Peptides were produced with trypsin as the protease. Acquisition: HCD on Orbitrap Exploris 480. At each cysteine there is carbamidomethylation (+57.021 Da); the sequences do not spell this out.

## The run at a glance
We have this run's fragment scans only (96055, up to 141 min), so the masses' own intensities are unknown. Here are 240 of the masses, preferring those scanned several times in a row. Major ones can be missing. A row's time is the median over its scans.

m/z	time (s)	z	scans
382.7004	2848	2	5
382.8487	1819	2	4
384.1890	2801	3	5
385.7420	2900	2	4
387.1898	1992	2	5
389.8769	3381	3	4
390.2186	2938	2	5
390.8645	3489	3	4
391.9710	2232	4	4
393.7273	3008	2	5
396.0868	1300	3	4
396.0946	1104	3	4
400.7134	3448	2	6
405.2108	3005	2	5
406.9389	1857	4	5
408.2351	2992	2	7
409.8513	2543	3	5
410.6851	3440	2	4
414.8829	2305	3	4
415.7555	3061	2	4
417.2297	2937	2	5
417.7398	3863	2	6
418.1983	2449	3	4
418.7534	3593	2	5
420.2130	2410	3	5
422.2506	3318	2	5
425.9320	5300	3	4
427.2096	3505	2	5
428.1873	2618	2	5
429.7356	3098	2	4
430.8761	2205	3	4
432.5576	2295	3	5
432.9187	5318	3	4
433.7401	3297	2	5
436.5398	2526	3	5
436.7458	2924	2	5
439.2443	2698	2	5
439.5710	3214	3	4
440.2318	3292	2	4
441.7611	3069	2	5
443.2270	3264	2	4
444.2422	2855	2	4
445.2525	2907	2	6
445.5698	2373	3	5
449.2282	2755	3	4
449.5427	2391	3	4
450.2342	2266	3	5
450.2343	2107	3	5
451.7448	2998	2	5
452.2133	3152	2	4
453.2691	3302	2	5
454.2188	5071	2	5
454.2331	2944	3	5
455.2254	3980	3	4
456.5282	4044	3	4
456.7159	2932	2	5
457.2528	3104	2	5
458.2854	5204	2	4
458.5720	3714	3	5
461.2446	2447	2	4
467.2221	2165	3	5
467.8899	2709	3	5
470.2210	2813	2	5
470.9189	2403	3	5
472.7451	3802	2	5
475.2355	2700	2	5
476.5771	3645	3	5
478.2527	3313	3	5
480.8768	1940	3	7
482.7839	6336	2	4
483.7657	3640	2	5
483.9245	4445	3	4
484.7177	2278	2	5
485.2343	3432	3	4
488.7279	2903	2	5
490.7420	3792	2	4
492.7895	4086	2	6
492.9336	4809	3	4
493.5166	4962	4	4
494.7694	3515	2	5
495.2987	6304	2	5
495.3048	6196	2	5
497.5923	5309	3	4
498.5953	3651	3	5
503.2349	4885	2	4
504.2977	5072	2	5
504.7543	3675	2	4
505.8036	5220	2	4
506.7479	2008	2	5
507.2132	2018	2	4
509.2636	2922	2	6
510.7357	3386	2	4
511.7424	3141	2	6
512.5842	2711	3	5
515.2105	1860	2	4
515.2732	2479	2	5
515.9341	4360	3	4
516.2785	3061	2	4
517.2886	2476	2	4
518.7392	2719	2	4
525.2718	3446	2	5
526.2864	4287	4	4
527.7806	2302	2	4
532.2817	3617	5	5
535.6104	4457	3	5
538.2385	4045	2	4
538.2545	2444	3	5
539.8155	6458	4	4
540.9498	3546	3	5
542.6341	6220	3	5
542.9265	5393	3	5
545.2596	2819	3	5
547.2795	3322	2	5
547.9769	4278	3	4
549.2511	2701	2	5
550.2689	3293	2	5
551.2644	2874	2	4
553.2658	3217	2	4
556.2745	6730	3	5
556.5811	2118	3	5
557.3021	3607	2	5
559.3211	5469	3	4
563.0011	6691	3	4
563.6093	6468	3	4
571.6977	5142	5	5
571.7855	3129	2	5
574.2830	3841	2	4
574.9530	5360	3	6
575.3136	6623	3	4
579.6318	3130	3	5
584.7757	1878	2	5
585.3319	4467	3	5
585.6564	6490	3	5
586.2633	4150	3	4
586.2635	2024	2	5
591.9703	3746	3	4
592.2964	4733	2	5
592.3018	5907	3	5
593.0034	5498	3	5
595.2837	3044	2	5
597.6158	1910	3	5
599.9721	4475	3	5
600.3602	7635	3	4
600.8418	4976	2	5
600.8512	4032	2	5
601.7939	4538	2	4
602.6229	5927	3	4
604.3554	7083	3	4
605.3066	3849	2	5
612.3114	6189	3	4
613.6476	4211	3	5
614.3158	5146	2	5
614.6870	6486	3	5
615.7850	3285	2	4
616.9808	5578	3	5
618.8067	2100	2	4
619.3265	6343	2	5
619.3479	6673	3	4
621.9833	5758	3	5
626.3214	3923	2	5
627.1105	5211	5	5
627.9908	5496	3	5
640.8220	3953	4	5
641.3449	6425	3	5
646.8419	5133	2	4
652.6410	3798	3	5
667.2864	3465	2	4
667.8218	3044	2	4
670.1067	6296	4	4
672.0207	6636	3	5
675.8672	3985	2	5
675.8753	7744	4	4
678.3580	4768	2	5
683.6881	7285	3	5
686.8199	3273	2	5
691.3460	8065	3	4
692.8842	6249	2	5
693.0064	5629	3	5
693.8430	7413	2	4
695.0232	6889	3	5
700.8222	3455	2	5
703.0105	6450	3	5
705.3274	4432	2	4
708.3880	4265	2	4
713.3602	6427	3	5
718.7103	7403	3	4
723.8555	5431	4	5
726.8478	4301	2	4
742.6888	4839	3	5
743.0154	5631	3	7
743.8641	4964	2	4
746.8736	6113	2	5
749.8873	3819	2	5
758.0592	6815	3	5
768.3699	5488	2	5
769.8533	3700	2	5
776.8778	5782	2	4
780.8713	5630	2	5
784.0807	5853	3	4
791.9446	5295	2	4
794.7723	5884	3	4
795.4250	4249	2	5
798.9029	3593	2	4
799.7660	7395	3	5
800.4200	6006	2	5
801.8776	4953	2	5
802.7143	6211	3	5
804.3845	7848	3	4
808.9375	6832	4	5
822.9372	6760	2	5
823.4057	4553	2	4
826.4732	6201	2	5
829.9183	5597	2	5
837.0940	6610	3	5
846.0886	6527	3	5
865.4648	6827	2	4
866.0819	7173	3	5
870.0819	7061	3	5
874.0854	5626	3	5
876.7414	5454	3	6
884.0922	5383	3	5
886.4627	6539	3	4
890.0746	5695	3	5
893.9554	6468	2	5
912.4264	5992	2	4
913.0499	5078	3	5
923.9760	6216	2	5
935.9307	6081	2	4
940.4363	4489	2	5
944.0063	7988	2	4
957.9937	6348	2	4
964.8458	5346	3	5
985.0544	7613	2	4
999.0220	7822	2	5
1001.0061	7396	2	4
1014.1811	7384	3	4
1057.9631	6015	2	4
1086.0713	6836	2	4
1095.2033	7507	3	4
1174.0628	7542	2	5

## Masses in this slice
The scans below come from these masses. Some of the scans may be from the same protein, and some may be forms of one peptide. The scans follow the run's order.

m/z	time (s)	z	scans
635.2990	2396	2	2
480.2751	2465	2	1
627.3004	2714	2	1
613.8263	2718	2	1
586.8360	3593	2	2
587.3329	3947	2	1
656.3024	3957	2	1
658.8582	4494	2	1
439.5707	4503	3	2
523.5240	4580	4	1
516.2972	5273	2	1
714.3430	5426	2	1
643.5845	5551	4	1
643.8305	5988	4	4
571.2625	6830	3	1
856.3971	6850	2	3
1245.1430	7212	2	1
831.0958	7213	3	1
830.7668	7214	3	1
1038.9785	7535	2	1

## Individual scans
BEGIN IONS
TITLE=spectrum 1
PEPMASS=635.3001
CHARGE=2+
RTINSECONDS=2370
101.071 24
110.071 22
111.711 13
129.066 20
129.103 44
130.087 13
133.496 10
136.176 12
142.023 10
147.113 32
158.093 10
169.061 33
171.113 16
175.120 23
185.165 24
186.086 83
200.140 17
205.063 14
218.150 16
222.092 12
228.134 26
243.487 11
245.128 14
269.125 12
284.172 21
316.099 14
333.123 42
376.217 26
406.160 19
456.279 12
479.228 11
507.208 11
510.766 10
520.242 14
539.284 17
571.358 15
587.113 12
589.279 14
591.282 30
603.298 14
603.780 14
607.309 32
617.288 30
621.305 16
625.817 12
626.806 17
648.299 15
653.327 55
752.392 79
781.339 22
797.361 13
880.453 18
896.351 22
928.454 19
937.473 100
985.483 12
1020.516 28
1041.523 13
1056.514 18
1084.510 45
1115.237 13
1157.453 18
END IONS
Ranking: {"GQM(+15.99)GQVNYSAAK": "99%"}
Labelled peaks: imm. Q = 101.071 | y1-H2O = 129.103 | y1-NH3 = 130.087 | y1 = 147.113 | a2 = 158.093 | b2-NH3 = 169.061 | b2 = 186.086 | y2-H2O = 200.140 | internal M(+15.99)G = 205.063 | y2 = 218.150 | internal QV = 228.134 | b3-CH4SO = 269.125 | b3-NH3 = 316.099 | b3 = 333.123 | y4 = 376.217 | y5 = 539.284 | precursor-CH4SO++ = 603.298 | y6 = 653.327 | y7 = 752.392 | y8 = 880.453 | y9 = 937.473 | y10-CH4SO = 1020.516 | y10 = 1084.510

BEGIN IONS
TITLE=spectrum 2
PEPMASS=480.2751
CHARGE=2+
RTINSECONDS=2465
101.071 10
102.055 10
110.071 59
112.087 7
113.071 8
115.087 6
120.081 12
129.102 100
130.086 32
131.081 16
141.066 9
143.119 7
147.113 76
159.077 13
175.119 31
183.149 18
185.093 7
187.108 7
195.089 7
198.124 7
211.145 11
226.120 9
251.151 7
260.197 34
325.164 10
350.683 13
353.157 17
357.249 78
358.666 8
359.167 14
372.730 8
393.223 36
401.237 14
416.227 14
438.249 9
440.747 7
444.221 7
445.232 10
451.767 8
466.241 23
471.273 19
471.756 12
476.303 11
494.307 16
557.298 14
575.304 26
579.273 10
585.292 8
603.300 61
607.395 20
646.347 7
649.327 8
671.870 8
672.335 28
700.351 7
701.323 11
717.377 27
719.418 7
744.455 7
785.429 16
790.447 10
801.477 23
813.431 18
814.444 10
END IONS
Ranking: {"GTGHIHPLK": "99%"}
Labelled peaks: imm. H = 110.071 | y1-H2O = 129.102 | y1-NH3 = 130.086 | a2 = 131.081 | b2-H2O = 141.066 | y1 = 147.113 | b2 = 159.077 | internal PL-CO = 183.149 | internal GH = 195.089 | internal PL = 211.145 | internal HI = 251.151 | y2 = 260.197 | a4 = 325.164 | b7++ = 350.683 | b4 = 353.157 | y3 = 357.249 | y6++ = 372.730 | y7++ = 401.237 | a5 = 438.249 | internal GHIH = 445.232 | y8++ = 451.767 | b5 = 466.241 | precursor-H2O++ = 471.273 | precursor-NH3++ = 471.756 | y4 = 494.307 | a6 = 575.304 | b6-H2O = 585.292 | b6 = 603.300 | y5 = 607.395 | b7 = 700.351 | y6 = 744.455 | y7 = 801.477 | b8 = 813.431

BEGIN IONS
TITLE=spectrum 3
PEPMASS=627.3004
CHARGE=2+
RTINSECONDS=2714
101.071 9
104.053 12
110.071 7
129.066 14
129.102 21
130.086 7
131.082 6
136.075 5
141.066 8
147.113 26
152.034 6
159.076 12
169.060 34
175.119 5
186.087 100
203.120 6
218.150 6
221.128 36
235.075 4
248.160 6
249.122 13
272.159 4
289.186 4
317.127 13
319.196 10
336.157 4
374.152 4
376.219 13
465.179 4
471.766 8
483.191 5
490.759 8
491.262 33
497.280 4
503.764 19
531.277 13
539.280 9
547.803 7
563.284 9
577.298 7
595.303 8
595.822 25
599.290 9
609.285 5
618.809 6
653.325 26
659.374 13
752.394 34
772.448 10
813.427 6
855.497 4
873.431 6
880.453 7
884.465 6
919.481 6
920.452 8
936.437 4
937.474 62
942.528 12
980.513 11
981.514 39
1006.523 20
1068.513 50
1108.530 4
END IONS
Relative to scan 1, this peptide measures about 16.00 Da lighter. Shared peaks include that scan's y1, y2, y4, y5, y6, y7, y8 and y9. Shifted by that mass: that scan's b3 to 317.127, y10 to 1068.513.
Ranking: {"GQMGQVNYSAAK": "99%"}
Labelled peaks: imm. Q = 101.071 | imm. M = 104.053 | y1-H2O = 129.102 | y1-NH3 = 130.086 | internal SA-CO = 131.082 | imm. Y = 136.075 | internal SA-H2O = 141.066 | y1 = 147.113 | internal SA = 159.076 | b2-NH3 = 169.060 | b2 = 186.087 | y2 = 218.150 | y3-NH3 = 272.159 | y3 = 289.186 | b3 = 317.127 | b4 = 374.152 | y4 = 376.219 | y5 = 539.280 | y6 = 653.325 | y7 = 752.394 | y8 = 880.453 | y9-NH3 = 920.452 | y9 = 937.474 | y10 = 1068.513
Apparently also in the isolation window: TFSM(+15.99)IKPDATK (2+, m/z 627.82): y2 = 248.160 | b2 = 249.122 | y3 = 319.196 | b3 = 336.157 | b4 = 483.191 | y5 = 531.277 | y6 = 659.374 | y9 = 1006.523 | b10 = 1108.530

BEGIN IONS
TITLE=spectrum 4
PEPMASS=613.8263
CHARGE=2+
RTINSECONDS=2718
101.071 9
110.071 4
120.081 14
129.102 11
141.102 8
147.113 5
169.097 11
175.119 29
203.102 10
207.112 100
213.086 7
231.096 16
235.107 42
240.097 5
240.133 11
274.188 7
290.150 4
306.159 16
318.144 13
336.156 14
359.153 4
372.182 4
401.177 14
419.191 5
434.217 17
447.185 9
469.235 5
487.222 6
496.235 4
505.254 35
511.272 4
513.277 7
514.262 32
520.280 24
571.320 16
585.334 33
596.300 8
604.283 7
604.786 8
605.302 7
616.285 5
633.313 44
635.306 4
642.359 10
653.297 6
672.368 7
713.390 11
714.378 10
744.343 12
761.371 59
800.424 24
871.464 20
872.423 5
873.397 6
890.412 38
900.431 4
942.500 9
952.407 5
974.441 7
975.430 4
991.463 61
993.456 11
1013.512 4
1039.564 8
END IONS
Ranking: {"GRLGEPEEIAR": "35%", "other": "65%"}
Labelled peaks: y1 = 175.119 | b5 = 513.277 | y6 = 714.378 | y8 = 900.431 | y9 = 1013.512

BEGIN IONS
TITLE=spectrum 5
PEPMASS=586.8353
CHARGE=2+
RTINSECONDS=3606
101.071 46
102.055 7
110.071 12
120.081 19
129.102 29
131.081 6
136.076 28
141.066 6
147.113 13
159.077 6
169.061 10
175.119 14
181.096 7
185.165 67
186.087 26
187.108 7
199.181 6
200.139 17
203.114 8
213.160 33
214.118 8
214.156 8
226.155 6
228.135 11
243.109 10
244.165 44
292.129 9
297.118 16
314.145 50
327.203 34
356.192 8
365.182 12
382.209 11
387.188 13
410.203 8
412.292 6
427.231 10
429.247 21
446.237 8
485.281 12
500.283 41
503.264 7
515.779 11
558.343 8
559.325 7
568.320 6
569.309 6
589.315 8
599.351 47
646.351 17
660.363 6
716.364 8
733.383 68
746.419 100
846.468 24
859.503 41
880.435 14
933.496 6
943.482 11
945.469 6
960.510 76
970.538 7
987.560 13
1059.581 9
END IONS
Ranking: {"IVNISSINGQK": "99%"}
Labelled peaks: imm. Q = 101.071 | y1-H2O = 129.102 | y1 = 147.113 | a2 = 185.165 | b2 = 213.160 | b3 = 327.203 | y4 = 446.237 | y5 = 559.325 | y6 = 646.351 | y7-NH3 = 716.364 | y7 = 733.383 | y8 = 846.468 | y9-NH3 = 943.482 | y9 = 960.510 | y10 = 1059.581
Apparently also in the isolation window: ANQLFVAGQPK (2+, m/z 586.82): b2 = 186.087 | y2 = 244.165 | b3 = 314.145 | b4 = 427.231 | y4 = 429.247 | y5 = 500.283 | y6 = 599.351 | y7 = 746.419 | y8 = 859.503 | y9 = 987.560

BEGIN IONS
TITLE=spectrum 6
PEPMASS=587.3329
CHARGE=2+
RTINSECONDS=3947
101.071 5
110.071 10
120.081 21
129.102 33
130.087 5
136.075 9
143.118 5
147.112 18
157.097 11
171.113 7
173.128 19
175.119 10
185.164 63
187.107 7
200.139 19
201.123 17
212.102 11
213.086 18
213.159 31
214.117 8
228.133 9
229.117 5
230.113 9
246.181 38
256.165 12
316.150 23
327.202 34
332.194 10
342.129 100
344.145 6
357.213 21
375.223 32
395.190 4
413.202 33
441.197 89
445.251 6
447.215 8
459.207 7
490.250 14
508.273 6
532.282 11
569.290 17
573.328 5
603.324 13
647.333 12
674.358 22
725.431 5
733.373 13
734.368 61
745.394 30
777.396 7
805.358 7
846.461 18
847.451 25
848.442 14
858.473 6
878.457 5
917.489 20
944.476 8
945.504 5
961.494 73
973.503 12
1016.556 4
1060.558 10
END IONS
Compared with scan 5, this peptide measures about 1.00 Da heavier. Shared peaks include scan 5's b2, b3 and y1. Moved by the same mass: scan 5's y6 to 647.333, y7 to 734.368, y8 to 847.451, y9 to 961.494, y10 to 1060.558.
Ranking: {"IVNISSIN(+0.98)GQK": "90%"}
Labelled peaks: imm. Q = 101.071 | y1-H2O = 129.102 | y1-NH3 = 130.087 | y1 = 147.112 | a2 = 185.164 | b2 = 213.159 | internal SIN(+0.98) = 316.150 | b3 = 327.202 | y3 = 332.194 | y4 = 447.215 | y6 = 647.333 | y7 = 734.368 | y8 = 847.451 | y9-NH3 = 944.476 | y9 = 961.494 | y10 = 1060.558

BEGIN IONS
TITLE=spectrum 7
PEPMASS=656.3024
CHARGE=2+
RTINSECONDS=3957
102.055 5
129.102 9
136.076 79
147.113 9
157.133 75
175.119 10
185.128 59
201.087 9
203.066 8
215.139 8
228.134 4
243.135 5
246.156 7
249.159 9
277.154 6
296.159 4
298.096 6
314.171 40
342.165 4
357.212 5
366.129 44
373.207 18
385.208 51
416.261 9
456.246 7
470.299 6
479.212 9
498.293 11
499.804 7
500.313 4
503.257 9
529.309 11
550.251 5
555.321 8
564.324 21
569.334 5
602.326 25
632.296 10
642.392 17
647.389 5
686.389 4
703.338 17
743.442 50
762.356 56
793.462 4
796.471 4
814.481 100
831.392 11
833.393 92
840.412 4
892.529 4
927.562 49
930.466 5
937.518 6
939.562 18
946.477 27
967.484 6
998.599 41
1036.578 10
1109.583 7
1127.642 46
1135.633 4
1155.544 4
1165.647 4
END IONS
Ranking: {"SDYLACGEGIAR": "99%"}
Labelled peaks: imm. E = 102.055 | imm. Y = 136.076 | y1 = 175.119 | b2 = 203.066 | y2 = 246.156 | b3 = 366.129 | y4 = 416.261 | b4 = 479.212 | b5 = 550.251 | y6 = 602.326 | y7 = 762.356 | y8 = 833.393 | y9 = 946.477

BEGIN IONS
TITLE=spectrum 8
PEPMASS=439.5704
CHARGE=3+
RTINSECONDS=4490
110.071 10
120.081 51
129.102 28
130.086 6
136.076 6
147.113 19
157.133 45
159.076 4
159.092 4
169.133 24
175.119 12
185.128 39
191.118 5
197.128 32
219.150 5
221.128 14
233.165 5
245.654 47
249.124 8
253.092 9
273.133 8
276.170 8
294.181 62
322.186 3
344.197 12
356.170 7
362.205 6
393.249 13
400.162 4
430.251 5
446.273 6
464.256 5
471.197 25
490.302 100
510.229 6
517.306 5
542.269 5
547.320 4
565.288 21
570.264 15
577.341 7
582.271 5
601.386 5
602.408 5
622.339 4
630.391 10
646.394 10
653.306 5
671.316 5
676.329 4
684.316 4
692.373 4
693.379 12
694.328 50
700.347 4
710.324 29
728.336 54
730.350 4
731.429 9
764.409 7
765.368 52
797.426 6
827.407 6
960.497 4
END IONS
Ranking: {"AFHDVTGVPVFK": "99%"}
Labelled peaks: imm. H = 110.071 | imm. F = 120.081 | y1-H2O = 129.102 | y1-NH3 = 130.086 | y1 = 147.113 | internal TG = 159.076 | a2 = 191.118 | y3++ = 197.128 | y4++ = 245.654 | internal HD = 253.092 | y2-H2O = 276.170 | y2 = 294.181 | internal PVF = 344.197 | b3 = 356.170 | y3 = 393.249 | internal FHD = 400.162 | b4 = 471.197 | y4 = 490.302 | a5 = 542.269 | b5 = 570.264 | y6 = 646.394 | b6-H2O = 653.306 | b6 = 671.316 | b7-H2O = 710.324 | b7 = 728.336 | b8 = 827.407

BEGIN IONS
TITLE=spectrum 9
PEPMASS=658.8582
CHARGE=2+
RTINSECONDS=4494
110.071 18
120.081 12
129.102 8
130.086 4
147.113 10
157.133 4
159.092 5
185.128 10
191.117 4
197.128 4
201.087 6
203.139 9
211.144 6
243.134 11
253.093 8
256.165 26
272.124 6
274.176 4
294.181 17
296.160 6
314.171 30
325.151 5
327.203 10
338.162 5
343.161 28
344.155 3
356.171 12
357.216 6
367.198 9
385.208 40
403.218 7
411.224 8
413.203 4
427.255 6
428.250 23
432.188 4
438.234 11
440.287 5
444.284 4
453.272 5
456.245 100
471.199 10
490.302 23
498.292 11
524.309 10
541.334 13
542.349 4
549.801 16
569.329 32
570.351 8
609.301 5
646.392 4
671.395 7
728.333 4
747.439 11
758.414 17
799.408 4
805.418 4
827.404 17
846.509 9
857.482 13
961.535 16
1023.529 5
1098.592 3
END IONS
The same neutral mass as scan 8, in a different charge state and at about the same time. The peaks in common include scan 8's b3, b4, b7, b8, y1, y2, y4 and y6.
Ranking: {"AFHDVTGVPVFK": "90%"}
Labelled peaks: imm. H = 110.071 | imm. F = 120.081 | y1-H2O = 129.102 | y1-NH3 = 130.086 | y1 = 147.113 | a2 = 191.117 | y2 = 294.181 | b3-H2O = 338.162 | b3 = 356.171 | internal VTGV = 357.216 | b4 = 471.199 | y4 = 490.302 | y10++ = 549.801 | y6 = 646.392 | b7 = 728.333 | y7 = 747.439 | a8 = 799.408 | b8 = 827.404 | y8 = 846.509 | y9 = 961.535 | b10 = 1023.529 | y10 = 1098.592

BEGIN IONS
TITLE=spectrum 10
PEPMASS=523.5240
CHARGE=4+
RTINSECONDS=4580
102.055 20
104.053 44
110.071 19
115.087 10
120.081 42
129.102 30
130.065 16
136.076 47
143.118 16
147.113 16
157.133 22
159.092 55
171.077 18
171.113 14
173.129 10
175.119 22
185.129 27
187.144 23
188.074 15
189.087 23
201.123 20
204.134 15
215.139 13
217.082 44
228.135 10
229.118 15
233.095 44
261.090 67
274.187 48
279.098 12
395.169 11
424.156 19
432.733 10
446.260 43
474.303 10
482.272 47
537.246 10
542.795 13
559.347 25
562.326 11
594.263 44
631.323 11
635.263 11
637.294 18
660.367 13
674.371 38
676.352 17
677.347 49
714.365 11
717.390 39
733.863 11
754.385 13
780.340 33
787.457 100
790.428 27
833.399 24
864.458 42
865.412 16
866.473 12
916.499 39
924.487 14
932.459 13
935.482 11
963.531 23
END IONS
Ranking: {"EHQIEIDYVPGQLNVAHK isolated at M+1": "55%", "other": "45%"}
Labelled peaks: a1 = 102.055 | imm. H = 110.071 | y1-H2O = 129.102 | imm. Y = 136.076 | y1 = 147.113 | b3 = 395.169 | y9++ = 482.272 | b5 = 637.294 | b7 = 865.412 | y8 = 866.473 | y9 = 963.531

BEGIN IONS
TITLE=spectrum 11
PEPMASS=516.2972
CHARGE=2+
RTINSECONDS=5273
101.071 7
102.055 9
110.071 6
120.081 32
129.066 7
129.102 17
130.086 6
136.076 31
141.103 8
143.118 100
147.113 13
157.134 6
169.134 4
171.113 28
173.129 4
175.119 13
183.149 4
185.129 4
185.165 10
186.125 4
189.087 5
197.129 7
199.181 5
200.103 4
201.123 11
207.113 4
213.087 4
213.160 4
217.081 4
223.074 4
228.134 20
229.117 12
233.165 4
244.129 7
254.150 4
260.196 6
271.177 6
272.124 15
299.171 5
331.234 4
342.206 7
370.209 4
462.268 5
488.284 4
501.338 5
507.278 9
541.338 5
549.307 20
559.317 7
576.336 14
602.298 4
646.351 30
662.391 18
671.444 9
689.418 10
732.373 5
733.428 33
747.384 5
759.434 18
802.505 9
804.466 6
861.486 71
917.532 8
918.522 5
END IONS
Ranking: {"GIGAAISMALK": "99%"}
Labelled peaks: internal GA-CO = 101.071 | internal GA = 129.066 | y1-H2O = 129.102 | y1-NH3 = 130.086 | a2 = 143.118 | y1 = 147.113 | internal AI-CO = 157.134 | b2 = 171.113 | internal IS-CO = 173.129 | internal AI = 185.129 | internal GAA = 200.103 | internal IS = 201.123 | b3 = 228.134 | y2 = 260.196 | a4 = 271.177 | b4 = 299.171 | y3 = 331.234 | b5 = 370.209 | y5 = 549.307 | y6 = 662.391 | y7 = 733.428 | y8 = 804.466 | y9 = 861.486
Apparently also in the isolation window: IDIITGTLGK (2+, m/z 515.81): b2 = 229.117 | y6 = 576.336 | y7 = 689.418 | y8 = 802.505 | y9 = 917.532

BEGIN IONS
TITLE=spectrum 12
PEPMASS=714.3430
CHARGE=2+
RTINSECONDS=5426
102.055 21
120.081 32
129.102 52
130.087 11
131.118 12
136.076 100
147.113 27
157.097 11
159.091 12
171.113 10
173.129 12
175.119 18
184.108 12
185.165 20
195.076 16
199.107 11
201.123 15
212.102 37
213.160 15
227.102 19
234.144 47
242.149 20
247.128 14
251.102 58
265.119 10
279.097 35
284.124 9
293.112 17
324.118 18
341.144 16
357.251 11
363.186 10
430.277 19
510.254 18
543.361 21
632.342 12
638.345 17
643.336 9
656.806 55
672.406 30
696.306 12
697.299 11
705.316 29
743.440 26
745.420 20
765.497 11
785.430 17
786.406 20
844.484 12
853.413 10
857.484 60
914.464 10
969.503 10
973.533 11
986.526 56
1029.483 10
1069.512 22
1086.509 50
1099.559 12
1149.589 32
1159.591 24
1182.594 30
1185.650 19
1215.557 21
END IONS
Ranking: {"DYYENAEIAALR": "99%"}
Labelled peaks: imm. E = 102.055 | imm. Y = 136.076 | y1 = 175.119 | a2 = 251.102 | b2 = 279.097 | y4 = 430.277 | y5 = 543.361 | y6 = 672.406 | y7 = 743.440 | y8 = 857.484 | y9-NH3 = 969.503 | y9 = 986.526 | y10 = 1149.589
Apparently also in the isolation window: GLVGEEVIVTAADR (2+, m/z 714.89): b2 = 171.113 | y7 = 745.420 | y8 = 844.484 | y9 = 973.533 | y11 = 1159.591

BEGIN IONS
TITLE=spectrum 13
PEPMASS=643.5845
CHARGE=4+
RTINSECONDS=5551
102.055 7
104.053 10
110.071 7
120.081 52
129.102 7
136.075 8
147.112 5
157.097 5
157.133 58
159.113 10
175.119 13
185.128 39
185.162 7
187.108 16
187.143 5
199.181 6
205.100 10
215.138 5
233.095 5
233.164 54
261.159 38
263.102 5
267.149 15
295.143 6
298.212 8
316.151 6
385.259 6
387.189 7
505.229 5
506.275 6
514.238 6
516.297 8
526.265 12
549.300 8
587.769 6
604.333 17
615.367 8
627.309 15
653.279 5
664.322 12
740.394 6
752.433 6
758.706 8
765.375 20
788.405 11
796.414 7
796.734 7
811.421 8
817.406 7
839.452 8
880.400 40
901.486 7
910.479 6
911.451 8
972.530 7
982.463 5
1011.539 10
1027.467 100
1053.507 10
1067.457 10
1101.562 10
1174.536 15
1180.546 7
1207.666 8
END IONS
Ranking: {"ALIACNGHIGDLEPVTASHVMPIR": "99%"}
Labelled peaks: imm. E = 102.055 | imm. M = 104.053 | imm. H = 110.071 | a2 = 157.133 | y1 = 175.119 | b2 = 185.128 | b3 = 298.212 | y3 = 385.259 | y9++ = 506.275 | y4 = 516.297 | y11++ = 604.333 | y5 = 615.367 | y6 = 752.433 | y21+++ = 758.706 | y22+++ = 796.414 | y15++ = 811.421 | y7 = 839.452 | y8 = 910.479 | y9 = 1011.539 | y11 = 1207.666
Apparently also in the isolation window: IFFDTDSSSIR (2+, m/z 644.31): b2 = 261.159 | y5 = 549.300 | y6 = 664.322 | y7 = 765.375 | y8 = 880.400 | y9 = 1027.467 | y10 = 1174.536

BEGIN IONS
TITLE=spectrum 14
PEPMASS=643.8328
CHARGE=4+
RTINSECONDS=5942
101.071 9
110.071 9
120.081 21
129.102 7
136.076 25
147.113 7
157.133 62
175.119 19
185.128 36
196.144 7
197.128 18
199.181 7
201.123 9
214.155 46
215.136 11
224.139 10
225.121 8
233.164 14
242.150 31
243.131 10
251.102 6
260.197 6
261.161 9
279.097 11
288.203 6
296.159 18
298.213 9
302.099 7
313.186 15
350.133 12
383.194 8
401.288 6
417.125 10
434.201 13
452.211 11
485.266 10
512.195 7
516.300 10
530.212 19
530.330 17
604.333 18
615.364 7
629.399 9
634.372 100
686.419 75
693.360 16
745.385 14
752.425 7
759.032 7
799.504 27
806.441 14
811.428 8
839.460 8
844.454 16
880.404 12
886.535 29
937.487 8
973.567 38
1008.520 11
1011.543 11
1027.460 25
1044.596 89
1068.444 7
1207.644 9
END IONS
Ranking: {"ALIACDGHIDGLEPVTASHVMPIR": "85%", "other": "15%"}
Labelled peaks: imm. H = 110.071 | a2 = 157.133 | y1 = 175.119 | b2 = 185.128 | y2 = 288.203 | b3 = 298.213 | y4 = 516.300 | y11++ = 604.333 | y5 = 615.364 | y14-NH3++ = 745.385 | y6 = 752.425 | y21+++ = 759.032 | y15++ = 811.428 | y7 = 839.460 | y9 = 1011.543 | y11 = 1207.644
Apparently also in the isolation window: QLASSLGVELLR (2+, m/z 643.38): b2 = 242.150 | b3 = 313.186 | y3 = 401.288 | y4 = 530.330 | y5 = 629.399 | y6 = 686.419 | y7 = 799.504 | y8 = 886.535 | y9 = 973.567

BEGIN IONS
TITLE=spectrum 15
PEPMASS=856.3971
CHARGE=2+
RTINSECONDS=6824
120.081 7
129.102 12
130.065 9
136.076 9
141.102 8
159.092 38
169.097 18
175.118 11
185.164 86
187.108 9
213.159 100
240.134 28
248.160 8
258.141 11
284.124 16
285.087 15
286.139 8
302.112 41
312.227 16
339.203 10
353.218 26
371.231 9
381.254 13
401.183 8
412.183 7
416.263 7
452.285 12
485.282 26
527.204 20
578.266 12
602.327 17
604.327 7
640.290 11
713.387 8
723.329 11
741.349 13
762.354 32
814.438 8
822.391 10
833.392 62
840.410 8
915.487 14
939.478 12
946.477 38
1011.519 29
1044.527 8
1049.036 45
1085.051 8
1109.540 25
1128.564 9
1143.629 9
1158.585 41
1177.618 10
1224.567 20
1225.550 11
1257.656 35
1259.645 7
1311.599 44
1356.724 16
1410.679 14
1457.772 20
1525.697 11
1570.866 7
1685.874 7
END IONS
Relative to scan 7, the neutral mass is about 400.19 Da heavier. Recurring here: that scan's y1, y4, y6, y7, y8 and y9.
Ranking: {"WDVSDYLACGEGIAR": "90%"}
Labelled peaks: imm. Y = 136.076 | imm. W = 159.092 | y1 = 175.118 | b2 = 302.112 | b3 = 401.183 | y4 = 416.263 | y6 = 602.327 | y7 = 762.354 | y8 = 833.392 | y9 = 946.477 | y10 = 1109.540 | y11 = 1224.567 | y12 = 1311.599 | y13 = 1410.679 | y14 = 1525.697

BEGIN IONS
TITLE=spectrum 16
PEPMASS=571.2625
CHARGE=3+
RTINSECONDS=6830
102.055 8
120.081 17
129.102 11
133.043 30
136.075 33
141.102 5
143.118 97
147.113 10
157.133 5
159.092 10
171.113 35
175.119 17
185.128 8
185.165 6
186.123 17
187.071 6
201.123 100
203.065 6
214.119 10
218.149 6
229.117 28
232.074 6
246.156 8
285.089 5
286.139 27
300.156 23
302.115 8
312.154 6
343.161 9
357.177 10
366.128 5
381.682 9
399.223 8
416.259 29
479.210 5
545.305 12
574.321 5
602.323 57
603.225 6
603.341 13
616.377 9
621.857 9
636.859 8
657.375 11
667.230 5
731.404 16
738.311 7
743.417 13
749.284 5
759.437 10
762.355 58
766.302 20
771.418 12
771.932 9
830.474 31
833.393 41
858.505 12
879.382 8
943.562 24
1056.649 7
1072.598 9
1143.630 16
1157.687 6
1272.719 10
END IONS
Same neutral mass as scan 15, at another charge and at about the same time. Shared peaks include that scan's b2, y1, y4, y6, y7 and y8.
Ranking: {"WDVSDYLACGEGIAR": "99%"}
Labelled peaks: imm. E = 102.055 | imm. C(cam) = 133.043 | imm. Y = 136.075 | imm. W = 159.092 | y1 = 175.119 | y2 = 246.156 | internal EGI = 300.156 | b2 = 302.115 | internal GEGI = 357.177 | internal SDY = 366.128 | y7++ = 381.682 | y4 = 416.259 | internal SDYL = 479.210 | y5 = 545.305 | y6 = 602.323 | a6 = 738.311 | y7 = 762.355 | b6 = 766.302 | y8 = 833.393 | b7 = 879.382
Apparently also in the isolation window: DINVDTLIVDEALKR (3+, m/z 571.98): b2 = 229.117 | b3 = 343.161 | y5 = 616.377 | y6 = 731.404 | y7 = 830.474 | y8 = 943.562 | y10 = 1157.687 | y11 = 1272.719

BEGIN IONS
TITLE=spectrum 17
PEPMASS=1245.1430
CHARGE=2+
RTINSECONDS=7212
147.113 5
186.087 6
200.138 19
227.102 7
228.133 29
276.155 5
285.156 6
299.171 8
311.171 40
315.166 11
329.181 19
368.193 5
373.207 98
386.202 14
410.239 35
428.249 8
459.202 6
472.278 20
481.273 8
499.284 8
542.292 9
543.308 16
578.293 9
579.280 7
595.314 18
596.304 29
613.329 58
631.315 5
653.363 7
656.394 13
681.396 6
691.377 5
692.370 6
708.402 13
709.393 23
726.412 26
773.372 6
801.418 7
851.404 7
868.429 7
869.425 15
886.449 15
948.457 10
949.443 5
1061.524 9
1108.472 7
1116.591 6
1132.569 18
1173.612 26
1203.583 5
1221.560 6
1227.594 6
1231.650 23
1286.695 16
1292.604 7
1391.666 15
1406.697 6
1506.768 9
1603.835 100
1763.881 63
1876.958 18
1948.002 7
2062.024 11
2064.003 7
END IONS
Ranking: {"NITVNAICPGYIGTEMVLAVPEK": "99%"}
Labelled peaks: y1 = 147.113 | internal NA = 186.087 | a2 = 200.138 | internal PE = 227.102 | b2 = 228.133 | y2 = 276.155 | internal VNA = 285.156 | internal NAI = 299.171 | b3-H2O = 311.171 | internal TVN = 315.166 | b3 = 329.181 | y3 = 373.207 | internal TVNA = 386.202 | b4-H2O = 410.239 | b4 = 428.249 | internal NAIC = 459.202 | y4 = 472.278 | b5 = 542.292 | y5 = 543.308 | b6-H2O = 595.314 | b6-NH3 = 596.304 | b6 = 613.329 | y6 = 656.394 | b7-H2O = 708.402 | b7-NH3 = 709.393 | b7 = 726.412 | b8-H2O = 868.429 | b8-NH3 = 869.425 | b8 = 886.449 | y10 = 1116.591 | y11 = 1173.612 | b11 = 1203.583 | y12 = 1286.695 | y14 = 1506.768 | y15 = 1603.835 | y16 = 1763.881 | y17 = 1876.958 | y18 = 1948.002 | y19 = 2062.024

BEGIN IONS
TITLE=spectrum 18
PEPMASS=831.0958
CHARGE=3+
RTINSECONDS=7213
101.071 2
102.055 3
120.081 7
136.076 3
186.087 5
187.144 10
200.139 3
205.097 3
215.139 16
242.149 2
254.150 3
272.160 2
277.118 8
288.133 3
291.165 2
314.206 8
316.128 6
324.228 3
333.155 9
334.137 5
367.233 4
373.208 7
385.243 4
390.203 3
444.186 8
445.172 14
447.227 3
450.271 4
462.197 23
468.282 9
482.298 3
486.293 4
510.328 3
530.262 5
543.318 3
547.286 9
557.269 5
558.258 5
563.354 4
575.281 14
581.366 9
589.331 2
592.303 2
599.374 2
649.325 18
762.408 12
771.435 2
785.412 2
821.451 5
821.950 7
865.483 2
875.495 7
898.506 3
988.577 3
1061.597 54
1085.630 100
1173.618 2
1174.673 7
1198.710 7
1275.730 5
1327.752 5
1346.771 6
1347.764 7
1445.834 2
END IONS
Ranking: none found

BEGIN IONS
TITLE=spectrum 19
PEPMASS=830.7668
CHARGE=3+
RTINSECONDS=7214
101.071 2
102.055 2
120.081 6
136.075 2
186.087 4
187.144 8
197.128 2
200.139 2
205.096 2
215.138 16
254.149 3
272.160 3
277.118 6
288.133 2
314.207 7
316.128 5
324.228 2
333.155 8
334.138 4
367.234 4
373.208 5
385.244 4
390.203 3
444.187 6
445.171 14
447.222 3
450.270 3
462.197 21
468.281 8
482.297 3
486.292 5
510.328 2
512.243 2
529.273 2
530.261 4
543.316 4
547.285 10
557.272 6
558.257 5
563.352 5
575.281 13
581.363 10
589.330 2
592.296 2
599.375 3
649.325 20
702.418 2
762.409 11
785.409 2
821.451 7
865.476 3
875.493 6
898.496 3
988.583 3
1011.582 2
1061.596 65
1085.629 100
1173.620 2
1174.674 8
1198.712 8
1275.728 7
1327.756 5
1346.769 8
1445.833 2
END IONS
Ranking: {"TVYLDGEAYFQVAKDSKRPFR": "30%", "other": "70%"}
Labelled peaks: imm. Q = 101.071 | imm. E = 102.055 | imm. F = 120.081 | imm. Y = 136.075 | b5 = 592.296 | b6 = 649.325 | y13++ = 821.451

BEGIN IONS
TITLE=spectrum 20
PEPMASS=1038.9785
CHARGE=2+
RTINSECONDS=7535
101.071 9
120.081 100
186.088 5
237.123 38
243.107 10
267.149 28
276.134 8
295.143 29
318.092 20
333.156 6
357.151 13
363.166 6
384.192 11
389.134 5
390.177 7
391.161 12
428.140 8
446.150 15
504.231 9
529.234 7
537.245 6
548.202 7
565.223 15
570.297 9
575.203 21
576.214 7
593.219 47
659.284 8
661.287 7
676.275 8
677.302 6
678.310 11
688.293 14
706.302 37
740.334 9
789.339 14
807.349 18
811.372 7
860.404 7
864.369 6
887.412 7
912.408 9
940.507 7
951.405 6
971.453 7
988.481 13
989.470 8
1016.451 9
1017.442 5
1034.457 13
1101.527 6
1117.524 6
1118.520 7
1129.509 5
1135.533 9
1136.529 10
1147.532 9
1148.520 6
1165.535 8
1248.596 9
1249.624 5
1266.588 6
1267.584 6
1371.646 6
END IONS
Ranking: {"SDDAGFITGSTLTANGGQFFA": "50%", "SDDAGFITGSTITANGGQFFA": "50%"}
Leucine and isoleucine cannot be told apart here.
Labelled peaks (best match): imm. Q = 101.071 | imm. F = 120.081 | internal AN = 186.088 | y2 = 237.123 | internal ANG = 243.107 | internal FF-CO = 267.149 | internal QF = 276.134 | internal FF = 295.143 | b3 = 318.092 | internal GQF = 333.156 | internal NGGQ = 357.151 | y3 = 384.192 | b4 = 389.134 | internal GGQF = 390.177 | internal DAGF = 391.161 | b5-H2O = 428.140 | b5 = 446.150 | a6 = 565.223 | b6-H2O = 575.203 | b6 = 593.219 | a7 = 678.310 | b7-H2O = 688.293 | b7 = 706.302 | y7 = 740.334 | b8-H2O = 789.339 | b8 = 807.349 | y8 = 811.372 | b9 = 864.369 | b10 = 951.405 | b12-H2O = 1147.532 | b12 = 1165.535 | b13 = 1266.588 | b13 13C = 1267.584 | y14 = 1371.646

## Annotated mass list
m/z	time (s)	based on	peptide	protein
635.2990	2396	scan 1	GQM(+15.99)GQVNYSAAK	phaB
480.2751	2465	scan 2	GTGHIHPLK	ordL
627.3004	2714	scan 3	GQMGQVNYSAAK	phaB
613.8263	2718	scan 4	GRLGEPEEIAR (only a guess)	phaB, if the peptide is right
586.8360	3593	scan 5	IVNISSINGQK	phaB
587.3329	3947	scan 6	IVNISSIN(+0.98)GQK	phaB
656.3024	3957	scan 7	SDYLACGEGIAR	phaB
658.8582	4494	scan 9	AFHDVTGVPVFK	phaB
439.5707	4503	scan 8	AFHDVTGVPVFK	phaB
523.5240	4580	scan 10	EHQIEIDYVPGQLNVAHK isolated at M+1 (uncertain)	ordL, if the peptide is right
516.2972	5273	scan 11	GIGAAISMALK	phaB
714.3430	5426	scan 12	DYYENAEIAALR	ordL
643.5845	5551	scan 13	ALIACNGHIGDLEPVTASHVMPIR	ordL
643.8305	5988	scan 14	ALIACDGHIDGLEPVTASHVMPIR	a variant or close relative of ordL
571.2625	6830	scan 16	WDVSDYLACGEGIAR	phaB
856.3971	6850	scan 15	WDVSDYLACGEGIAR	phaB
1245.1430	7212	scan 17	NITVNAICPGYIGTEMVLAVPEK	phaB
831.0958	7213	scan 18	unknown	-
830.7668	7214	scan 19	TVYLDGEAYFQVAKDSKRPFR (only a guess)	-
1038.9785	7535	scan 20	SDDAGFITGSTLTANGGQFFA (I or L uncertain)	phaB

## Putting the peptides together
- Scans 1, 3, 5, 6, 7, 8, 9, 11, 15, 16, 17 and 20: 8 peptides of Acetoacetyl-CoA reductase (phaB, Q1MAD5, Rhizobium johnstonii). These scans cover residues 13-23, 42-68, 129-151, 169-191 and 221-241 of its 241 residues. Scan 4 may belong here too.
- Scans 2, 12, 13 and 14: 4 peptides of Oxidoreductase (ordL, Q1MLA5, Rhizobium johnstonii) or of its close relatives. Scan 10 may belong here too.